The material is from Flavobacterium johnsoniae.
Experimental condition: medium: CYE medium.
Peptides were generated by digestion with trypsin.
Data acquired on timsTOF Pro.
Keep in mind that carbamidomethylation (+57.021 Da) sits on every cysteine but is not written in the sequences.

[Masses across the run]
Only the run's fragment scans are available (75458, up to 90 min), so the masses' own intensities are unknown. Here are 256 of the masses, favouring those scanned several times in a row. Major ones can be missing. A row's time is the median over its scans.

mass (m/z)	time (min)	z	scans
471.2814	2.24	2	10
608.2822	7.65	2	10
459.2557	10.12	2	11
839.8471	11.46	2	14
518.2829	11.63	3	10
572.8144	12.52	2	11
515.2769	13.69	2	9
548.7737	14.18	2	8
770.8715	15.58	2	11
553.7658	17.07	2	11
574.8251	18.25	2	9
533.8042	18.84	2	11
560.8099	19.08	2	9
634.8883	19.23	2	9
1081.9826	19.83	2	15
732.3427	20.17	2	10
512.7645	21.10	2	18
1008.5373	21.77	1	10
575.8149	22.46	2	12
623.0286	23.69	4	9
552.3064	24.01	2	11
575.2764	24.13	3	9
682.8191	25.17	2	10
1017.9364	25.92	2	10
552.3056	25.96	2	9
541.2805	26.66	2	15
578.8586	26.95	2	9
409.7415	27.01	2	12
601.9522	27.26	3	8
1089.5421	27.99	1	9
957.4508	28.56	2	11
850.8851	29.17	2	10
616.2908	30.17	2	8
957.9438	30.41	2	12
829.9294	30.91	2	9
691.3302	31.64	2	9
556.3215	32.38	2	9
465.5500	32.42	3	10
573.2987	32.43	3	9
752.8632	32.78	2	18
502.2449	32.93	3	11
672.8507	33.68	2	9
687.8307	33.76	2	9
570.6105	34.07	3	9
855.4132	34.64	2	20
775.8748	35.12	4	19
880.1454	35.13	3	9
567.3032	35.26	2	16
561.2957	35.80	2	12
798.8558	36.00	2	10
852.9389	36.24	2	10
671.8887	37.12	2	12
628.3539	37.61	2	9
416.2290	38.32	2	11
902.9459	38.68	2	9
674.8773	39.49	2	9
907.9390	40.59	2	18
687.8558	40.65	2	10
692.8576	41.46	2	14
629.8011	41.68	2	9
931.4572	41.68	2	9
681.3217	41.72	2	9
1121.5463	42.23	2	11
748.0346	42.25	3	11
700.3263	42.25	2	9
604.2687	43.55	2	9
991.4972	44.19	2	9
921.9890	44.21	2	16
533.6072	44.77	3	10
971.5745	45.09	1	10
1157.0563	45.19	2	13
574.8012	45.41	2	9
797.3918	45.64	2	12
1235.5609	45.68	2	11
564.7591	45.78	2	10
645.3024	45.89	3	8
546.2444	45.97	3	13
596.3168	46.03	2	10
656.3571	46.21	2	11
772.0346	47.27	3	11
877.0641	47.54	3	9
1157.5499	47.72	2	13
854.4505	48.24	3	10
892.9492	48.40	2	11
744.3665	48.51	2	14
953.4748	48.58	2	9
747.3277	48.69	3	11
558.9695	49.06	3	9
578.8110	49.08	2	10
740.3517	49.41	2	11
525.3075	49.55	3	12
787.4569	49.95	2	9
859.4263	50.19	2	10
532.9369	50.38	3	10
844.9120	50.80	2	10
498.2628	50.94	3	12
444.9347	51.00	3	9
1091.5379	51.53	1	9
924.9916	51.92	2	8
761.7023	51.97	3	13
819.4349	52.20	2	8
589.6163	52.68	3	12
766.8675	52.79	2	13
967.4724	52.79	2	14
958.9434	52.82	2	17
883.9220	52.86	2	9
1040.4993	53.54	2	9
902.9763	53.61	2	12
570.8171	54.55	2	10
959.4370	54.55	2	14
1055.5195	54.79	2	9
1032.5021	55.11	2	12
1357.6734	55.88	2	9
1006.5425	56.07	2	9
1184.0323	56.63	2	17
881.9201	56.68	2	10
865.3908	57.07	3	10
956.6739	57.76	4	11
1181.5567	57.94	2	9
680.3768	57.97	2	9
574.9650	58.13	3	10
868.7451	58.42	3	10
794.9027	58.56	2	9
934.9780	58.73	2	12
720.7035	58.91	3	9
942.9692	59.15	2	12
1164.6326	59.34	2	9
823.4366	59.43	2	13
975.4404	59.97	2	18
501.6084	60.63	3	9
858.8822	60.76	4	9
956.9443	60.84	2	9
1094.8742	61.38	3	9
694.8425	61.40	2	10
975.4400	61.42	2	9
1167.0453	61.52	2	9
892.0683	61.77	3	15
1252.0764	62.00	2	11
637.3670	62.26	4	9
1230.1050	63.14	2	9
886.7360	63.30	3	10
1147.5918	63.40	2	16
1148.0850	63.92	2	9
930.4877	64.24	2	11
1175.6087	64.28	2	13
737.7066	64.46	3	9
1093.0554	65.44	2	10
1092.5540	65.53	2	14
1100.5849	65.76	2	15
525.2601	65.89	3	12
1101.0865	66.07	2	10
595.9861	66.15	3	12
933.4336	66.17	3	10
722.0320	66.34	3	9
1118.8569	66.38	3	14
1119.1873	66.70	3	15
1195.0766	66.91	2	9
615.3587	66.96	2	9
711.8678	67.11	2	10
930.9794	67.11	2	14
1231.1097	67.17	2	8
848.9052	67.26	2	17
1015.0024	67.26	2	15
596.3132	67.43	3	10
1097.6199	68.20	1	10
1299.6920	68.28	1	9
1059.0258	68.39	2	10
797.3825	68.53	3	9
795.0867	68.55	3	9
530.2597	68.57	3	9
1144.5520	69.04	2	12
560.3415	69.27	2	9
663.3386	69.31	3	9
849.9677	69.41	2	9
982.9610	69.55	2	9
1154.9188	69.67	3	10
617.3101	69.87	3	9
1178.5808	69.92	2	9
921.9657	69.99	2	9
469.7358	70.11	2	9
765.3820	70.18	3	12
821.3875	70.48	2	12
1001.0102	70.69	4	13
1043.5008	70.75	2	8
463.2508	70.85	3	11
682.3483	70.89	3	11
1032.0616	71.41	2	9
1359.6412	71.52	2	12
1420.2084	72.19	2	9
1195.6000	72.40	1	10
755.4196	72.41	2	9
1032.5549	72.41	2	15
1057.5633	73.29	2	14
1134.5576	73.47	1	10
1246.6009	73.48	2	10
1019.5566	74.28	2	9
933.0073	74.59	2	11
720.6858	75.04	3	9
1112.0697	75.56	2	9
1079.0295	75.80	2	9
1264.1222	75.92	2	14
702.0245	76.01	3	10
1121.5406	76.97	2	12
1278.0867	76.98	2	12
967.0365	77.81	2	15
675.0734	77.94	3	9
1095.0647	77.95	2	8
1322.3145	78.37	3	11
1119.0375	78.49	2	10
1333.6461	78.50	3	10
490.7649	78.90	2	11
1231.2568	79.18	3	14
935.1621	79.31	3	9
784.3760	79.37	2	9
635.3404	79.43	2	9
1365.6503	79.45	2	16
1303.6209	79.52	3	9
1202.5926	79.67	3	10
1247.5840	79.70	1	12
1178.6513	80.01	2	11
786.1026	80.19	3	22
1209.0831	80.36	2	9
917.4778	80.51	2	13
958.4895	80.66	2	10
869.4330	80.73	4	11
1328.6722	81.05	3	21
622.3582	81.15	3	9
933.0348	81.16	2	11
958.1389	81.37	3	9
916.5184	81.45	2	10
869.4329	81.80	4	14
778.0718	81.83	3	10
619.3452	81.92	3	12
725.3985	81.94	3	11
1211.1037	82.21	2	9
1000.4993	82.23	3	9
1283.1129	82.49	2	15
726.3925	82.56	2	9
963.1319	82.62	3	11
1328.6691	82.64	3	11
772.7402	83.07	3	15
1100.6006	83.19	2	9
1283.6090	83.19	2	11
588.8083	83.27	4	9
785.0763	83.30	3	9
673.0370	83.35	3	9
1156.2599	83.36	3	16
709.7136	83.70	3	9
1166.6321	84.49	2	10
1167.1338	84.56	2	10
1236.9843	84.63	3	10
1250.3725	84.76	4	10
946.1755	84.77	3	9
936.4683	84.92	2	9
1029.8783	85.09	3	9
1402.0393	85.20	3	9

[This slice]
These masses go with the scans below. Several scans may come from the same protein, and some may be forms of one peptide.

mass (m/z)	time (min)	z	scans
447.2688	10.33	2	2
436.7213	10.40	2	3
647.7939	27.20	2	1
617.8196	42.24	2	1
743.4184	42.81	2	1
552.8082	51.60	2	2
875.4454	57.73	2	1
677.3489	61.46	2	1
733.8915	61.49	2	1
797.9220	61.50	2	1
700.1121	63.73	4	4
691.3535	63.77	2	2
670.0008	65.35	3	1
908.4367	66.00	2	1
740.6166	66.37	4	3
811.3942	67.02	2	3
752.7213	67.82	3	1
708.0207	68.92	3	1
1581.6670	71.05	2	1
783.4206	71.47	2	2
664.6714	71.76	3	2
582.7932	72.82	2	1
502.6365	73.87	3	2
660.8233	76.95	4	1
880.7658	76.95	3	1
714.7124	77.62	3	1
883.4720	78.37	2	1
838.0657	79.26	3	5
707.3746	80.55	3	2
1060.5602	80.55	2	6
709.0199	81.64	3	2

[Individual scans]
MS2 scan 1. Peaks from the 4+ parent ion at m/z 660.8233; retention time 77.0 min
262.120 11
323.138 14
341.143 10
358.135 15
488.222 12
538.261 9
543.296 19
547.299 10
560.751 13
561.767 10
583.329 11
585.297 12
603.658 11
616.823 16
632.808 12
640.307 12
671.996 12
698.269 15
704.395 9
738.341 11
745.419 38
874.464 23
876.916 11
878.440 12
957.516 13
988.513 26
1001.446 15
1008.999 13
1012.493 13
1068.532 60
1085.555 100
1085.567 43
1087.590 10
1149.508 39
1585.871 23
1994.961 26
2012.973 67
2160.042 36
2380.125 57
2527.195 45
Peak annotations: internal NF = 262.12 | internal NEN = 358.14 | y10++ = 616.82 | y6 = 745.42 | y7 = 874.46 | y8 = 988.51 | b8-NH3 = 1001.45 | y9-NH3 = 1068.53 | y9 = 1085.56 | y16-H2O = 1994.96 | y16 = 2012.97 | y17 = 2160.04 | y19 = 2380.13 | y20 = 2527.20
Best candidate: LFGYFENFKDFFPNENNELKK
P(correct): 90%

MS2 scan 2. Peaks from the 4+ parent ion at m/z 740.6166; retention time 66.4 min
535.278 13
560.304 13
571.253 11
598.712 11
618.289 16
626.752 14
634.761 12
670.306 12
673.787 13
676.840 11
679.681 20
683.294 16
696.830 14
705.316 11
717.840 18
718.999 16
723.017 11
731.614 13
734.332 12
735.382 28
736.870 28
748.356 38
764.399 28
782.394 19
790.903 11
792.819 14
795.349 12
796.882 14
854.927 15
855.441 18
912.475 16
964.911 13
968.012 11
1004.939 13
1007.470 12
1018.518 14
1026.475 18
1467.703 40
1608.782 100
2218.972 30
Peak annotations: y5 = 560.30 | y11-NH3++ = 618.29 | b13-NH3++ = 683.29 | b14++ = 748.36 | y7 = 764.40 | b18++ = 968.01 | y9-H2O = 1007.47 | b19++ = 1018.52 | b15 = 1608.78
Best candidate: EVTHEATAKDEGNIIVINTCGFIDNAK
P(correct): 60%
Close rivals: something else (40%)

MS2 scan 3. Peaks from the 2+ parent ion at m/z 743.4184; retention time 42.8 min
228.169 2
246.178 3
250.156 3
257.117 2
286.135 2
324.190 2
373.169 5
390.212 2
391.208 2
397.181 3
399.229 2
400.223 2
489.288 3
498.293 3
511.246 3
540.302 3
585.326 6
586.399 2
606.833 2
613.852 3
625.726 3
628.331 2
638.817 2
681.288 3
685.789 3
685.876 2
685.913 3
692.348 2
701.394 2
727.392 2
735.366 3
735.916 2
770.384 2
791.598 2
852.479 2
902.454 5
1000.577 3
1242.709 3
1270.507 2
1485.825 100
Peak annotations: y2 = 246.18 | b3 = 373.17 | b5 = 585.33 | y5 = 586.40 | y12++ = 685.91 | y9 = 1000.58 | y11 = 1242.71 | precursor = 1485.83
Best candidate: DKELVNNSLQVVK
P(correct): 90%

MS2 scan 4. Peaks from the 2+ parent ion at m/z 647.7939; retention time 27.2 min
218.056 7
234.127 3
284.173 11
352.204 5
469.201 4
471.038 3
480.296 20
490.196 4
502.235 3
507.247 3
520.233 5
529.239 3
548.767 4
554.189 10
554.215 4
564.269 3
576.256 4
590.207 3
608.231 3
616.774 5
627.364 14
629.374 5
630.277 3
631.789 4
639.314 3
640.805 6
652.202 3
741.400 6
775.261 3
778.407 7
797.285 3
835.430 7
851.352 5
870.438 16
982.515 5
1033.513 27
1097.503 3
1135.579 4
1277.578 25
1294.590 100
Peak annotations: y2 = 284.17 | y4 = 480.30 | b4 = 554.19 | y5 = 627.36 | y6 = 741.40 | b6-H2O = 797.29 | y7 = 870.44 | y8 = 1033.51 | precursor = 1294.59
Best candidate: CTYENFPVHK
P(correct): 99%

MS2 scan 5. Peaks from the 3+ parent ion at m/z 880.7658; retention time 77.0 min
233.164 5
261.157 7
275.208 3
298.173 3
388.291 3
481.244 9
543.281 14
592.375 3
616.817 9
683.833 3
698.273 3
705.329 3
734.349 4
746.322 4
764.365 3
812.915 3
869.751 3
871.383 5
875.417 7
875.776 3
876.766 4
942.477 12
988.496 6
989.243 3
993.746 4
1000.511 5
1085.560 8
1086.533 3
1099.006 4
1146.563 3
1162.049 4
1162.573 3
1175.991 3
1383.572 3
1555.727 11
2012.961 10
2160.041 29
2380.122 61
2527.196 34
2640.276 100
The same neutral mass as scan 1, in a different charge state and at about the same time. Recurring here: scan 1's y8, y9, y10++, y16, y17, y19 and y20.
Peak annotations: a2 = 233.16 | b2 = 261.16 | y2 = 275.21 | y3 = 388.29 | b4 = 481.24 | y9++ = 543.28 | y10++ = 616.82 | internal PNENNE = 698.27 | y15++ = 942.48 | y8 = 988.50 | y9 = 1085.56 | b9 = 1146.56 | y18++ = 1162.05 | b12 = 1555.73 | y16 = 2012.96 | y17 = 2160.04 | y19 = 2380.12 | y20 = 2527.20 | precursor = 2640.28
Best candidate: LFGYFENFKDFFPNENNELKK
P(correct): 99%

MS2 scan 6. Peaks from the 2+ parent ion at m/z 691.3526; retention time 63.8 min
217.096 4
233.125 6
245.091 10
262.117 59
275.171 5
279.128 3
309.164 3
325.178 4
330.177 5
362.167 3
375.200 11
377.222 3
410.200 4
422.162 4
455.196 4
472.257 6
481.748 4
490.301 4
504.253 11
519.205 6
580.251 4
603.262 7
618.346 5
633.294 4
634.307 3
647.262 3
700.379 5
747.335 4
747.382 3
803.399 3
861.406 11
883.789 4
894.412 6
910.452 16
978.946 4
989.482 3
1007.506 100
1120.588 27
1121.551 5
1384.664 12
Peak annotations: b2-NH3 = 245.09 | b2 = 262.12 | y2 = 275.17 | b3 = 375.20 | b4 = 472.26 | y8++ = 504.25 | internal PYEE = 519.21 | y5 = 618.35 | b6-NH3 = 747.34 | y6 = 747.38 | y7 = 910.45 | y8-H2O = 989.48 | y8 = 1007.51 | y9 = 1120.59
Best candidate: FNIPYEEITQK
P(correct): 99%

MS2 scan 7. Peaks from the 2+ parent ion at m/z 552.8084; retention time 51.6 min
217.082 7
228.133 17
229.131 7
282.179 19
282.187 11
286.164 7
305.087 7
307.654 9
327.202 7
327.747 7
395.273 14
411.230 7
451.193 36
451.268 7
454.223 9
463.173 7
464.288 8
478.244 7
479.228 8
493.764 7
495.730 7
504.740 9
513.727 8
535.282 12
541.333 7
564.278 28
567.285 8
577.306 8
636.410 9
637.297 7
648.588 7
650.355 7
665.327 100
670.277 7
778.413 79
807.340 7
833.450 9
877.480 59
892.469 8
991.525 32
Peak annotations: b2 = 228.13 | b3 = 327.20 | y4 = 451.19 | b5 = 541.33 | y5 = 564.28 | b6-H2O = 636.41 | y6 = 665.33 | y7 = 778.41 | y8 = 877.48 | y9 = 991.53
Best candidate: INVITLGCSK
P(correct): 99%

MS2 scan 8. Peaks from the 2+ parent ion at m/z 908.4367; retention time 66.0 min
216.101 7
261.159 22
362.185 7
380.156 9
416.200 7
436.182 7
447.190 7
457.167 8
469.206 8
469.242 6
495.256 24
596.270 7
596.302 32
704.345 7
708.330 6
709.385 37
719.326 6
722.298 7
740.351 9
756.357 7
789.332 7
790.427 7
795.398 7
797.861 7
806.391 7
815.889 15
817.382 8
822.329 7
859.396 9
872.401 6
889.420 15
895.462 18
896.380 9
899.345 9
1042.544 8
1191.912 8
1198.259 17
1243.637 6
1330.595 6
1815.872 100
Peak annotations: y3 = 261.16 | internal SSNF = 436.18 | b6-NH3 = 469.21 | y5 = 495.26 | y6 = 596.30 | y7 = 709.39 | y16-H2O++ = 806.39 | y8 = 895.46 | y9 = 1042.54 | precursor = 1815.87
Best candidate: VSNGGASSNFWLTYAGGK
P(correct): 90%

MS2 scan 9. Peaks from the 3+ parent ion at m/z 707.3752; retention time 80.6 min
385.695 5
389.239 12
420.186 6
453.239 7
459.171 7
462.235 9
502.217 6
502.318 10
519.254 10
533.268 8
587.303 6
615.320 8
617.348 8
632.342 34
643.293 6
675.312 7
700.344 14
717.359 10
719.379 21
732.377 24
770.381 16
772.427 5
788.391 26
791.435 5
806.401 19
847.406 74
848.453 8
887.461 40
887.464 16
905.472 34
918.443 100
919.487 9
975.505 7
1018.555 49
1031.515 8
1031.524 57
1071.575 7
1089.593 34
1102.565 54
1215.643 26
Peak annotations: y3 = 389.24 | internal AQYG = 420.19 | internal DDDL = 459.17 | b4 = 462.24 | y4 = 502.32 | b5 = 519.25 | b6-NH3 = 615.32 | y5 = 617.35 | b6 = 632.34 | b7 = 719.38 | y6 = 732.38 | b8-H2O = 788.39 | b8 = 806.40 | y7 = 847.41 | b9-H2O = 887.46 | b9 = 905.47 | y8 = 918.44 | y18++ = 975.51 | b10 = 1018.56 | y9 = 1031.52 | b11-H2O = 1071.58 | b11 = 1089.59 | y10 = 1102.57 | y11 = 1215.64
Best candidate: VAQYGISSVIALADDDLIEK
P(correct): 99%

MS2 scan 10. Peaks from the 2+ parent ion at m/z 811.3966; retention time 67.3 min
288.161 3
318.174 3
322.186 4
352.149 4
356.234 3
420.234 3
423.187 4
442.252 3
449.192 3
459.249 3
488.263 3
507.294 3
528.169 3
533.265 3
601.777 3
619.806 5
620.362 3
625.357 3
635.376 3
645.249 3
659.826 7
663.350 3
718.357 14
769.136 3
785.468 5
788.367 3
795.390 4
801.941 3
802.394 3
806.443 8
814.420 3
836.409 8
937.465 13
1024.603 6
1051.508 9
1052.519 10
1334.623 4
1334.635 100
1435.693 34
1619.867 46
Peak annotations: b3 = 288.16 | y12++ = 718.36 | precursor-H2O++ = 802.39 | y7 = 836.41 | y8 = 937.47 | y9 = 1051.51 | y9 isotope = 1052.52 | y11 = 1334.64 | y12 = 1435.69
Best candidate: SVTPWNTEANDFIK
P(correct): 90%

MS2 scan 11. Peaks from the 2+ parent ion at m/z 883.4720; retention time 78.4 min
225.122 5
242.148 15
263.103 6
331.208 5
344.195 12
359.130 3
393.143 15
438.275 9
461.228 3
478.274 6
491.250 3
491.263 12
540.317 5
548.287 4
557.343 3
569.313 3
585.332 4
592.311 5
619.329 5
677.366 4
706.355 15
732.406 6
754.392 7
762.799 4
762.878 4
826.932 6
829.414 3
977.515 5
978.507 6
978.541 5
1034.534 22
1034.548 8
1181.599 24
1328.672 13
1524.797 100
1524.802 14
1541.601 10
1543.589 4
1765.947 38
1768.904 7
Peak annotations: b2-NH3 = 225.12 | b2 = 242.15 | y3 = 331.21 | internal PVF = 344.20 | b4 = 438.28 | y4 = 478.27 | internal PVFF = 491.26 | internal PVFFG = 548.29 | a5 = 557.34 | b5 = 585.33 | y5 = 592.31 | y6 = 706.36 | b6 = 732.41 | y14-NH3++ = 754.39 | y15++ = 826.93 | y9 = 977.52 | y10 = 1034.53 | y11 = 1181.60 | y12 = 1328.67 | y14 = 1524.80
Best candidate: IQPVFFGSALNNFGVR
P(correct): 99%

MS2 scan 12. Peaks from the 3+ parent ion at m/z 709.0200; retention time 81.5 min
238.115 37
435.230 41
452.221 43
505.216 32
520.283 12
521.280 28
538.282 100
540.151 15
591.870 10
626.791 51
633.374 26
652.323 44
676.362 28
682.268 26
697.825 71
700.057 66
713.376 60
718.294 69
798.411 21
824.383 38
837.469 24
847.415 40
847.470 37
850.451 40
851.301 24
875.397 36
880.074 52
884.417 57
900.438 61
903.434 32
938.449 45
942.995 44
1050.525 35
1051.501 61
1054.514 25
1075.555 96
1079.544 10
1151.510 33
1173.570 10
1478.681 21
Peak annotations: b8++ = 452.22 | y4 = 520.28 | y9++ = 538.28 | y5 = 633.37 | y15-H2O++ = 847.42 | y7 = 847.47 | b8 = 903.43 | b9 = 1050.53 | y9 = 1075.56
Best candidate: LHYAYPTGFPMDVLELMK
P(correct): 90%

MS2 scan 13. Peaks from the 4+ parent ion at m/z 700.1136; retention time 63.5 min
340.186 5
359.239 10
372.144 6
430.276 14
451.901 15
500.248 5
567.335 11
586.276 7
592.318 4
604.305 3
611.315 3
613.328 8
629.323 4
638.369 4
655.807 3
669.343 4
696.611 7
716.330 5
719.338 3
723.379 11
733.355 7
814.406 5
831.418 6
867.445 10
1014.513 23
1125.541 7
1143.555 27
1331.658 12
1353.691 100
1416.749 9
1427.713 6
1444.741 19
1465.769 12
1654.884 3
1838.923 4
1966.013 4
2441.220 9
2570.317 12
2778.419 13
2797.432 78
Peak annotations: b3-NH3 = 340.19 | y3 = 359.24 | y4 = 430.28 | y12+++ = 451.90 | internal KNEQ = 500.25 | y5 = 567.34 | b5 = 586.28 | y6 = 638.37 | b6-NH3 = 716.33 | b6 = 733.36 | y21+++ = 814.41 | y8 = 867.45 | y9 = 1014.51 | y10-H2O = 1125.54 | y10 = 1143.56 | b11 = 1331.66 | y12 = 1353.69 | a12 = 1416.75 | b12-NH3 = 1427.71 | b12 = 1444.74 | b14 = 1654.88 | y17 = 1966.01 | y21 = 2441.22 | precursor = 2797.43
Best candidate: LDKDNFVKNEQLPIEFNDAHAALR
P(correct): 99%

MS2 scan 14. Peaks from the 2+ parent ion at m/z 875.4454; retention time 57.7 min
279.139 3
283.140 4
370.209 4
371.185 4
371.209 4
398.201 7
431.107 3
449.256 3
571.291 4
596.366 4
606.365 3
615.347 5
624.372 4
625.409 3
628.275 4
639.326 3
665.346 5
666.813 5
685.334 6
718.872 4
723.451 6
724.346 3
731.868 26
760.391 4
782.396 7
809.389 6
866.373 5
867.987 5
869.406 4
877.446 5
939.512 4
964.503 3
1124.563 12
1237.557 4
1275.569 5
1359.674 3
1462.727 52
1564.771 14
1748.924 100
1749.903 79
Relative to scan 10, the neutral mass is about 128.10 Da heavier. Shifted by that mass, divided by the ion's charge: scan 10's y7 to 964.50 (y8 here), y11 to 1462.73 (y12 here), y12++ to 782.40 (y13++ here).
Peak annotations: b5 = 571.29 | internal PWNTE = 628.28 | b6 = 685.33 | y12++ = 731.87 | y13++ = 782.40 | y8 = 964.50 | y12 = 1462.73
Best candidate: SVTPWNTEANDFIKK
P(correct): 90%

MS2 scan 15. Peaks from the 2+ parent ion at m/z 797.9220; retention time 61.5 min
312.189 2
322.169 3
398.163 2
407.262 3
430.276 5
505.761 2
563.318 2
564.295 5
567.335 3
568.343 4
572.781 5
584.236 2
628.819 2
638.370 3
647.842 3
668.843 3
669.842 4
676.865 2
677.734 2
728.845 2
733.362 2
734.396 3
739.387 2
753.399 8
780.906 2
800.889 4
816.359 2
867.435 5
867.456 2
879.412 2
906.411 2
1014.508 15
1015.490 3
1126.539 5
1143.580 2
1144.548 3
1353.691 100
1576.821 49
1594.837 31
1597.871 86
Relative to scan 13, this peptide measures about 1202.60 Da lighter. The peaks in common include scan 13's y4, y5, y6, y8, y9 and y12.
Peak annotations: y4 = 430.28 | b5-H2O = 563.32 | b5-NH3 = 564.30 | y5 = 567.34 | y11++ = 628.82 | y6 = 638.37 | y7 = 753.40 | y8 = 867.44 | y9 = 1014.51 | y12 = 1353.69 | precursor = 1594.84
Best candidate: QLPIEFNDAHAALR
P(correct): 99%

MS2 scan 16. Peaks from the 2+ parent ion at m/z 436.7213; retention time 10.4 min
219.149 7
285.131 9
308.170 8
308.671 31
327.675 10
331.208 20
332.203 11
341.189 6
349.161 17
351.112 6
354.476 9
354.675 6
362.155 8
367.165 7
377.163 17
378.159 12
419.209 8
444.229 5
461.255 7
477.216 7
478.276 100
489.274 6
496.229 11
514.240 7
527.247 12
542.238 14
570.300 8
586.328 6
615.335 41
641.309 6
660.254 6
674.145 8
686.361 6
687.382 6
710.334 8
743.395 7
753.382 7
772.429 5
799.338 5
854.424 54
Peak annotations: internal HF = 285.13 | y5++ = 308.17 | y3 = 331.21 | y4-NH3 = 461.26 | y4 = 478.28 | a5 = 514.24 | b5 = 542.24 | y5 = 615.34 | b6 = 641.31 | y7 = 743.40
Best candidate: EGAHFVGR
P(correct): 99%

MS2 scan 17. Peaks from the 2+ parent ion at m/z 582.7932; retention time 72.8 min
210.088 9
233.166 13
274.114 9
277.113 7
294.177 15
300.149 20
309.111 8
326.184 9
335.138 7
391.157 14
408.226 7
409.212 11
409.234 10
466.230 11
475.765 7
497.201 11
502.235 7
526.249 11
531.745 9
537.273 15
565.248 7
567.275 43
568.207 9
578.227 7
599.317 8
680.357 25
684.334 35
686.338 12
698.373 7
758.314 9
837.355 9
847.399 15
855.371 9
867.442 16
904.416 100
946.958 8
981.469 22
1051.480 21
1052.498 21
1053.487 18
Compared with scan 1, the neutral mass is about 1475.69 Da lighter. Moved by the same mass: that scan's y16 to 537.27 (y4 here), y17 to 684.33 (y5 here), y19 to 904.42 (y7 here), y20 to 1051.48 (y8 here).
Peak annotations: a2 = 233.17 | y2 = 294.18 | y3 = 408.23 | internal GYFE = 497.20 | y8++ = 526.25 | y4 = 537.27 | y5 = 684.33 | y6 = 847.40 | y7 = 904.42 | y8 = 1051.48
Best candidate: LFGYFENFK
P(correct): 99%
Likely co-fragmented peptide: LADWLTGDFK, 2+, precursor 583.30. Ions: y4 = 466.23 | y5 = 567.28 | b5 = 599.32 | y6 = 680.36 | y8 = 981.47 | y9 = 1052.50

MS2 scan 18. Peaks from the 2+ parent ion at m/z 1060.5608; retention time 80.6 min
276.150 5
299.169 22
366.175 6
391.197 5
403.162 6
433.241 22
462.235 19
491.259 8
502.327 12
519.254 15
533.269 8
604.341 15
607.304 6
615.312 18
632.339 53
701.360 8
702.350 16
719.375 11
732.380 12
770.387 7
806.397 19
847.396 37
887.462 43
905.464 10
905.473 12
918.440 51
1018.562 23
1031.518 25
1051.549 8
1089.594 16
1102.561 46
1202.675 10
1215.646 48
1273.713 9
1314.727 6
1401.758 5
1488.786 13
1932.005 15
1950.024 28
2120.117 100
Same neutral mass as scan 9, at another charge and at about the same time. Shared peaks include scan 9's b11, y4, y6, y7, y8, y9, y10 and y11.
Peak annotations: b3 = 299.17 | b4 = 462.24 | a5 = 491.26 | y4 = 502.33 | b5 = 519.25 | a6 = 604.34 | b6-NH3 = 615.31 | b6 = 632.34 | b7-H2O = 701.36 | b7-NH3 = 702.35 | b7 = 719.38 | y6 = 732.38 | b8 = 806.40 | y7 = 847.40 | b9-H2O = 887.46 | b9 = 905.47 | y8 = 918.44 | b10 = 1018.56 | y9 = 1031.52 | precursor-H2O++ = 1051.55 | b11 = 1089.59 | y10 = 1102.56 | b12 = 1202.68 | y11 = 1215.65 | b13 = 1273.71 | y12 = 1314.73 | y13 = 1401.76 | y14 = 1488.79 | y18-H2O = 1932.01 | y18 = 1950.02 | precursor = 2120.12
Best candidate: VAQYGISSVIALADDDLIEK
P(correct): 99%

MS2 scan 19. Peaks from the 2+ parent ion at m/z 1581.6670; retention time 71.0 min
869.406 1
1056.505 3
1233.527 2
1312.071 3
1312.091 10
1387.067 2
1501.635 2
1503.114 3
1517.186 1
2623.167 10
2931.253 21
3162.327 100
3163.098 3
Peak annotations: nothing assigned
Best candidate: not identified

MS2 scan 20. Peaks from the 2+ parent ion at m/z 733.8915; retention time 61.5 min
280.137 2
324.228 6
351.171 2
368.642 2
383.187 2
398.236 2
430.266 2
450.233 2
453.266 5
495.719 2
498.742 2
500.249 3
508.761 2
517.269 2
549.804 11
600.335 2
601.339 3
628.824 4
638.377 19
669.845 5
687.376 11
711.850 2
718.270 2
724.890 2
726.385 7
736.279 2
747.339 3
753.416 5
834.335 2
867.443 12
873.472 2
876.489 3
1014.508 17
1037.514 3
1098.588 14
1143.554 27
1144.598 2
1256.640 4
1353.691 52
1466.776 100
Compared with scan 15, this peptide measures about 128.06 Da lighter. Recurring here: that scan's y6, y8, y9, y11++ and y12.
Peak annotations: b3 = 324.23 | b4 = 453.27 | b5 = 600.34 | y11++ = 628.82 | y6 = 638.38 | precursor-H2O++ = 724.89 | y8 = 867.44 | y9 = 1014.51 | b9 = 1037.51 | y10 = 1143.55 | y11 = 1256.64 | y12 = 1353.69 | precursor = 1466.78
Best candidate: LPIEFNDAHAALR
P(correct): 99%

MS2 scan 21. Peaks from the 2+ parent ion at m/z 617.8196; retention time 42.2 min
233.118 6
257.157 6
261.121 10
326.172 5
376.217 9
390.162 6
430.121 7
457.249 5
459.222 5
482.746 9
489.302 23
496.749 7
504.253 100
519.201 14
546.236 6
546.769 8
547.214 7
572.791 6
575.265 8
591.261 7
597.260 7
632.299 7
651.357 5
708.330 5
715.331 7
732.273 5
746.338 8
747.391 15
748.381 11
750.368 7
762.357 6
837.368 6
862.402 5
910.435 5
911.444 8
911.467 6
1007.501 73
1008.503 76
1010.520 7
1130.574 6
Against scan 6, the neutral mass is about 147.07 Da lighter. Shared peaks include that scan's y6, y7, y8 and y8++.
Peak annotations: internal PY = 261.12 | y3 = 376.22 | internal PYE = 390.16 | y4 = 489.30 | y8++ = 504.25 | b6 = 746.34 | y6 = 747.39 | y7 = 910.44 | y8 = 1007.50 | y8 isotope = 1008.50
Best candidate: NIPYEEITQK
P(correct): 99%

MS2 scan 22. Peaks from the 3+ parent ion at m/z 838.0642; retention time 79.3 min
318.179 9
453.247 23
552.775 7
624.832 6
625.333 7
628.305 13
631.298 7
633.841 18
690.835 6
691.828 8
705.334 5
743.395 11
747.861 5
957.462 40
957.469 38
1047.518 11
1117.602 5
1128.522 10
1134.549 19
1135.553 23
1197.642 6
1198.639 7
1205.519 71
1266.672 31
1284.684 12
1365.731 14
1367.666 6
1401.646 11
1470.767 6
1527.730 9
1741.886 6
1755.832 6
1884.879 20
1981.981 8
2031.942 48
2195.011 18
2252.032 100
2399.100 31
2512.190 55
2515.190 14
Against scan 1, this peptide measures about 128.09 Da lighter. Shifted by that mass, divided by the ion's charge: that scan's y9 to 957.46 (y8 here), y10++ to 552.78 (y9++ here), y16 to 1884.88 (y15 here), y17 to 2031.94 (y16 here), y19 to 2252.03 (y18 here).
Peak annotations: b3 = 318.18 | y9++ = 552.78 | b5 = 628.31 | b10++ = 631.30 | y12++ = 747.86 | y8 = 957.46 | y14 = 1755.83 | y15 = 1884.88 | y16 = 2031.94 | y17 = 2195.01 | y18 = 2252.03 | y19 = 2399.10 | precursor = 2512.19
Best candidate: LFGYFENFKDFFPNENNELK
P(correct): 99%

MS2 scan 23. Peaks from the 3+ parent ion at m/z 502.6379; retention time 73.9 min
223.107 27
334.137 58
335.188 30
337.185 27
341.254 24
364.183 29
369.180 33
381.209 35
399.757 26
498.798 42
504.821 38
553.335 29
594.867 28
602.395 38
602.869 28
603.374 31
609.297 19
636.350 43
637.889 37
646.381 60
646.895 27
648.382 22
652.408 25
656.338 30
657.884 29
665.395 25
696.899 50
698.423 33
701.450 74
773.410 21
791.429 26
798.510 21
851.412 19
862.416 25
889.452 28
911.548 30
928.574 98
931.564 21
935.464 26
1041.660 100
Peak annotations: y3-H2O = 341.25 | internal SYL = 364.18 | y10++ = 602.87 | y10++ isotope = 603.37 | y11++ = 646.38 | y12++ = 696.90 | y6 = 701.45 | y8-NH3 = 911.55 | y8 = 928.57 | y9 = 1041.66
Best candidate: ITSYLNLVDKIVK
P(correct): 99%

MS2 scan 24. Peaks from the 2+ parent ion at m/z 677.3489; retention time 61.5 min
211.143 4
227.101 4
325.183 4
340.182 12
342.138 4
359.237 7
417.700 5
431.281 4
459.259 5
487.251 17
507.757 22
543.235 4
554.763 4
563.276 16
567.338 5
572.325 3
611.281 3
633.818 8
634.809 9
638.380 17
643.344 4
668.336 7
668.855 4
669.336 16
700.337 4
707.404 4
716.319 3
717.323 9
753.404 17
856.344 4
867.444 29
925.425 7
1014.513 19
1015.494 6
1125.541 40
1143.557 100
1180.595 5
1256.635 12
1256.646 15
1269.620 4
Relative to scan 20, this peptide measures about 113.09 Da lighter. Shared peaks include scan 20's y6, y8, y9, y10 and y11. Shifted by that mass: scan 20's b3 to 211.14 (b2 here), b4 to 340.18 (b3 here), b5 to 487.25 (b4 here).
Peak annotations: b2 = 211.14 | b3 = 340.18 | y3 = 359.24 | a4 = 459.26 | b4 = 487.25 | y9++ = 507.76 | y10-H2O++ = 563.28 | y5 = 567.34 | y6 = 638.38 | precursor-H2O++ = 668.34 | b6 = 716.32 | y7 = 753.40 | y8 = 867.44 | y9 = 1014.51 | y10-H2O = 1125.54 | y10 = 1143.56 | y11 = 1256.64
Best candidate: PIEFNDAHAALR
P(correct): 99%

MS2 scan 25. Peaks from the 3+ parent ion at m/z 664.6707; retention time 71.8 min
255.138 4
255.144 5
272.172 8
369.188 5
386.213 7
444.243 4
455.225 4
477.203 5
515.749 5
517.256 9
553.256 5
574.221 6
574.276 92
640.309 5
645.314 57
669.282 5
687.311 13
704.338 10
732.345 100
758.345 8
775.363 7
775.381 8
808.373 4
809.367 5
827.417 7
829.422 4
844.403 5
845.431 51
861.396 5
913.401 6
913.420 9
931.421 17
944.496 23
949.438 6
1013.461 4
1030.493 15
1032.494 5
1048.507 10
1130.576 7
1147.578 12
Peak annotations: y2-NH3 = 255.14 | y2 = 272.17 | y3-NH3 = 369.19 | y3 = 386.21 | b5 = 477.20 | y4 = 517.26 | b6-NH3 = 574.22 | y5 = 574.28 | y6 = 645.31 | b7-NH3 = 687.31 | b7 = 704.34 | y7 = 732.35 | b8-NH3 = 758.35 | b8 = 775.38 | y8-H2O = 827.42 | b9-H2O = 844.40 | y8 = 845.43 | b10-H2O = 931.42 | y9 = 944.50 | b10 = 949.44 | b11-H2O = 1030.49 | b11 = 1048.51 | b12 = 1147.58
Best candidate: GFANSNLASSVVLSAGMNPR
P(correct): 99%

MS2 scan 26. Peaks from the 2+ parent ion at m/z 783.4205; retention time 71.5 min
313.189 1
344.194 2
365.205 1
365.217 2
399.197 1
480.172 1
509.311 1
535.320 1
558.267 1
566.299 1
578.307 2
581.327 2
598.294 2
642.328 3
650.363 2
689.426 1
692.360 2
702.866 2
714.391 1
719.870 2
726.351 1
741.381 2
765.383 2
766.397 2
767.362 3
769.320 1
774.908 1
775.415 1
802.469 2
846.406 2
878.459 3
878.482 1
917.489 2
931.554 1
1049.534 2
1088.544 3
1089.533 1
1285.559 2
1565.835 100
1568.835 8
Peak annotations: y3 = 365.22 | y5 = 535.32 | b5-NH3 = 558.27 | y6 = 650.36 | y7 = 765.38 | precursor-NH3++ = 774.91 | precursor-NH3++ isotope = 775.42 | y8 = 878.46 | b10 = 1088.54 | precursor = 1565.84
Best candidate: KGFQNLLDDGIAFK
P(correct): 90%

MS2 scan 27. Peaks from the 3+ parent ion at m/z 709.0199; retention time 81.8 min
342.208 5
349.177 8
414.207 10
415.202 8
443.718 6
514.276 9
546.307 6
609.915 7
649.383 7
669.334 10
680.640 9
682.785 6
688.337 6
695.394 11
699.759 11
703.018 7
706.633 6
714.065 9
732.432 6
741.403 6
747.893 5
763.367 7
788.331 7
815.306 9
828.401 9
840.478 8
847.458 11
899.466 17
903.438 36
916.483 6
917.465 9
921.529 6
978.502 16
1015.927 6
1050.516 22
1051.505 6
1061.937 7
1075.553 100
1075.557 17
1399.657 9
The same precursor as scan 12 and at about the same time. The peaks in common include that scan's b8, b9, y7 and y9.
Peak annotations: precursor-H2O+++ = 703.02 | y6 = 732.43 | b7-H2O = 828.40 | y7 = 847.46 | b8 = 903.44 | y8 = 978.50 | b9 = 1050.52 | y9 = 1075.55
Best candidate: LHYAYPTGFPMDVLELMK
P(correct): 90%

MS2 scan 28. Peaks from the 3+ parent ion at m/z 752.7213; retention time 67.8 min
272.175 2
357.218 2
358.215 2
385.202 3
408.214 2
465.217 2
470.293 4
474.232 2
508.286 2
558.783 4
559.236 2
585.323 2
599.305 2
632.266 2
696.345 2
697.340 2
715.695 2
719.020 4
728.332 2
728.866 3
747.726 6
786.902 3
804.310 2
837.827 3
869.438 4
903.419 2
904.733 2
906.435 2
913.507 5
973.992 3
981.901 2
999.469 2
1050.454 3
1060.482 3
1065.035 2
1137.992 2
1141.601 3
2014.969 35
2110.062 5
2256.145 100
Peak annotations: b3 = 357.22 | b4 = 470.29 | b5 = 585.32 | y12++ = 728.87 | b14++ = 786.90 | b8 = 913.51 | y17-NH3++ = 999.47 | b10 = 1141.60 | y17 = 2014.97 | b18 = 2110.06 | precursor = 2256.15
Best candidate: LKDIDTNILDDSTKFEFNK
P(correct): 99%

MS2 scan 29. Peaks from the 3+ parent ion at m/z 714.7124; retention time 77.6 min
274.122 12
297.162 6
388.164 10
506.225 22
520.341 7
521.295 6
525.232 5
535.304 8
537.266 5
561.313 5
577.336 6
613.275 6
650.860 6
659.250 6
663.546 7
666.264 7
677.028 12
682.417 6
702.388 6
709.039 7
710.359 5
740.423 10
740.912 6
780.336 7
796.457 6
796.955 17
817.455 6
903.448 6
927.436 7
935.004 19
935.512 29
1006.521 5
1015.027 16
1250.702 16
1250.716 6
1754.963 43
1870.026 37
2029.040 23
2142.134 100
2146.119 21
Peak annotations: b2 = 274.12 | b3 = 388.16 | internal NYID = 506.23 | y10++ = 577.34 | precursor-NH3+++ = 709.04 | y14++ = 796.46 | y16++ = 935.00 | y16++ isotope = 935.51 | y17-NH3++ = 1006.52 | y17++ = 1015.03 | y11 = 1250.72 | y15 = 1754.96 | y17 = 2029.04 | precursor = 2142.13
Best candidate: ICNYIDIPLQHISDSILK
P(correct): 90%

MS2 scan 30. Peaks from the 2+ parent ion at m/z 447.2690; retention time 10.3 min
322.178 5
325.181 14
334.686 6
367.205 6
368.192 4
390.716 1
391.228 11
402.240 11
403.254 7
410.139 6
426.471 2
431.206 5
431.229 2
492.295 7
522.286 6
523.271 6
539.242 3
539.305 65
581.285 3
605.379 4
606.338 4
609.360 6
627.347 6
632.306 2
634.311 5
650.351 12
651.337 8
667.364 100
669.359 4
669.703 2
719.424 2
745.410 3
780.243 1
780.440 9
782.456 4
Peak annotations: y3 = 402.24 | b4 = 492.30 | y4-NH3 = 522.29 | y4 = 539.31 | b5 = 605.38 | y5 = 667.36 | b6 = 719.42 | y6 = 780.44
Best candidate: IIQHLNR
P(correct): 80%
Close rivals: IIQHINR (15%)

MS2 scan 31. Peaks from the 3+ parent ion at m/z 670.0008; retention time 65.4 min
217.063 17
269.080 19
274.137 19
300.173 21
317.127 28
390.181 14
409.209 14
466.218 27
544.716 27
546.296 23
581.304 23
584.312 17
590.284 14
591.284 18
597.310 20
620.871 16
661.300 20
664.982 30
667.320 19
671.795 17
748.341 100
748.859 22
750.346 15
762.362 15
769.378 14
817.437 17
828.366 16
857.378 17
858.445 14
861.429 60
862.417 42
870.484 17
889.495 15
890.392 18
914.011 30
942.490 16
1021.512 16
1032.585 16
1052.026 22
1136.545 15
Relative to scan 25, this peptide measures about 15.99 Da heavier. Shifted by that mass: that scan's y6 to 661.30, y7 to 748.34, y8 to 861.43.
Peak annotations: b4 = 390.18 | y6-CH4SO = 597.31 | y6 = 661.30 | y7 = 748.34 | y8 = 861.43 | b9 = 862.42 | y9-H2O = 942.49
Best candidate: GFANSNLASSVVLSAGM(+15.99)NPR
P(correct): 90%

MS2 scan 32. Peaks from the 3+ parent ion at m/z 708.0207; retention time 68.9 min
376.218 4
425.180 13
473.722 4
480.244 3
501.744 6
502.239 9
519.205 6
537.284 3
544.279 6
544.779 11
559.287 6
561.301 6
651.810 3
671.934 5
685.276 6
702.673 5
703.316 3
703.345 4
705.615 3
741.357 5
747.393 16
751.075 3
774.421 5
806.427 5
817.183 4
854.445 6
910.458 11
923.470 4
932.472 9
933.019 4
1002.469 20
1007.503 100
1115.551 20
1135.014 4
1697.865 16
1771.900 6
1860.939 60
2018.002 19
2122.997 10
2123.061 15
Relative to scan 6, the neutral mass is about 740.35 Da heavier. Recurring here: scan 6's y6, y7 and y8. Moved by the same mass: that scan's b2 to 1002.47 (b8 here), b3 to 1115.55 (b9 here), y9 to 1860.94 (y15 here).
Peak annotations: y3 = 376.22 | b3 = 425.18 | internal YSTK = 480.24 | b8++ = 501.74 | internal PYEE = 519.21 | b6 = 741.36 | y6 = 747.39 | y7 = 910.46 | b8 = 1002.47 | y8 = 1007.50 | b9 = 1115.55 | y14 = 1697.87 | y15 = 1860.94
Best candidate: NFYSTKFNIPYEEITQK
P(correct): 99%

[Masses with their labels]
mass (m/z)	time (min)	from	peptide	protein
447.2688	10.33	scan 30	IIQHLNR (I or L uncertain)	Two component regulator three Y domain protein (A5FJN1)
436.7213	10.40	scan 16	EGAHFVGR	rimO
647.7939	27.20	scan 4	CTYENFPVHK	prfC
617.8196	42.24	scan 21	NIPYEEITQK	Uncharacterized protein (A5FMM2)
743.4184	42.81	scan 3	DKELVNNSLQVVK	Two component regulator three Y domain protein (A5FJN1)
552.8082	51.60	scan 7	INVITLGCSK	rimO
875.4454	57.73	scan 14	SVTPWNTEANDFIKK	Two component regulator three Y domain protein (A5FJN1)
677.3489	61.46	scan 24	PIEFNDAHAALR	Uncharacterized protein (A5FMM2)
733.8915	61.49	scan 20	LPIEFNDAHAALR	Uncharacterized protein (A5FMM2)
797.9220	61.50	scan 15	QLPIEFNDAHAALR	Uncharacterized protein (A5FMM2)
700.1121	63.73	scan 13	LDKDNFVKNEQLPIEFNDAHAALR	Uncharacterized protein (A5FMM2)
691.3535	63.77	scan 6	FNIPYEEITQK	Uncharacterized protein (A5FMM2)
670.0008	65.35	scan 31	GFANSNLASSVVLSAGM(+15.99)NPR	Uncharacterized protein (A5FMM2)
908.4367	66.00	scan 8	VSNGGASSNFWLTYAGGK	Multicopper oxidase, type 3 (A5FFC4)
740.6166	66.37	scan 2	EVTHEATAKDEGNIIVINTCGFIDNAK (uncertain)	rimO, if the peptide is right
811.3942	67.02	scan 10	SVTPWNTEANDFIK	Two component regulator three Y domain protein (A5FJN1)
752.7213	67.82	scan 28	LKDIDTNILDDSTKFEFNK	Two component regulator three Y domain protein (A5FJN1)
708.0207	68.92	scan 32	NFYSTKFNIPYEEITQK	Uncharacterized protein (A5FMM2)
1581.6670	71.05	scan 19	unknown	-
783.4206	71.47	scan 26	KGFQNLLDDGIAFK	Uncharacterized protein (A5FMM2)
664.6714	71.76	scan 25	GFANSNLASSVVLSAGMNPR	Uncharacterized protein (A5FMM2)
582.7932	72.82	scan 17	LFGYFENFK	Uncharacterized protein (A5FMM2)
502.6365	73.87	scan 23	ITSYLNLVDKIVK	Uncharacterized protein (A5FMM2)
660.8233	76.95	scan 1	LFGYFENFKDFFPNENNELKK	Uncharacterized protein (A5FMM2)
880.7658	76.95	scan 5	LFGYFENFKDFFPNENNELKK	Uncharacterized protein (A5FMM2)
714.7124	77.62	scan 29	ICNYIDIPLQHISDSILK	rimO
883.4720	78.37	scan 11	IQPVFFGSALNNFGVR	prfC
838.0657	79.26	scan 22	LFGYFENFKDFFPNENNELK	Uncharacterized protein (A5FMM2)
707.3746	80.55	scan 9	VAQYGISSVIALADDDLIEK	Uncharacterized protein (A5FMM2)
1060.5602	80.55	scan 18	VAQYGISSVIALADDDLIEK	Uncharacterized protein (A5FMM2)
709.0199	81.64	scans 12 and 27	LHYAYPTGFPMDVLELMK	rimO

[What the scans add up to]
- Scans 1, 5, 6, 9, 13, 15, 17, 18, 20, 21, 22, 23, 24, 25, 26, 31 and 32: 14 peptides of Uncharacterized protein (Fjoh_0504, A5FMM2). These scans cover residues 26-45, 48-64, 73-85, 117-130 and 154-218 of its 602 residues.
- Scans 3, 10, 14, 28 and 30: 5 peptides of Two component regulator three Y domain protein (Fjoh_1559, A5FJN1). These scans cover residues 237-251, 283-289, 820-832 and 844-862 of its 959 residues.
- Scans 4 and 11: 2 peptides of Peptide chain release factor 3 (prfC, A0A1M6S857). These scans cover residues 249-264 and 459-468 of its 530 residues.
- Scans 7, 12, 16, 27 and 29: 4 peptides of Ribosomal protein uS12 methylthiotransferase RimO (rimO, A5FA30). These scans cover residues 11-20, 229-246, 251-268 and 386-393 of its 437 residues. Scan 2 may belong here too.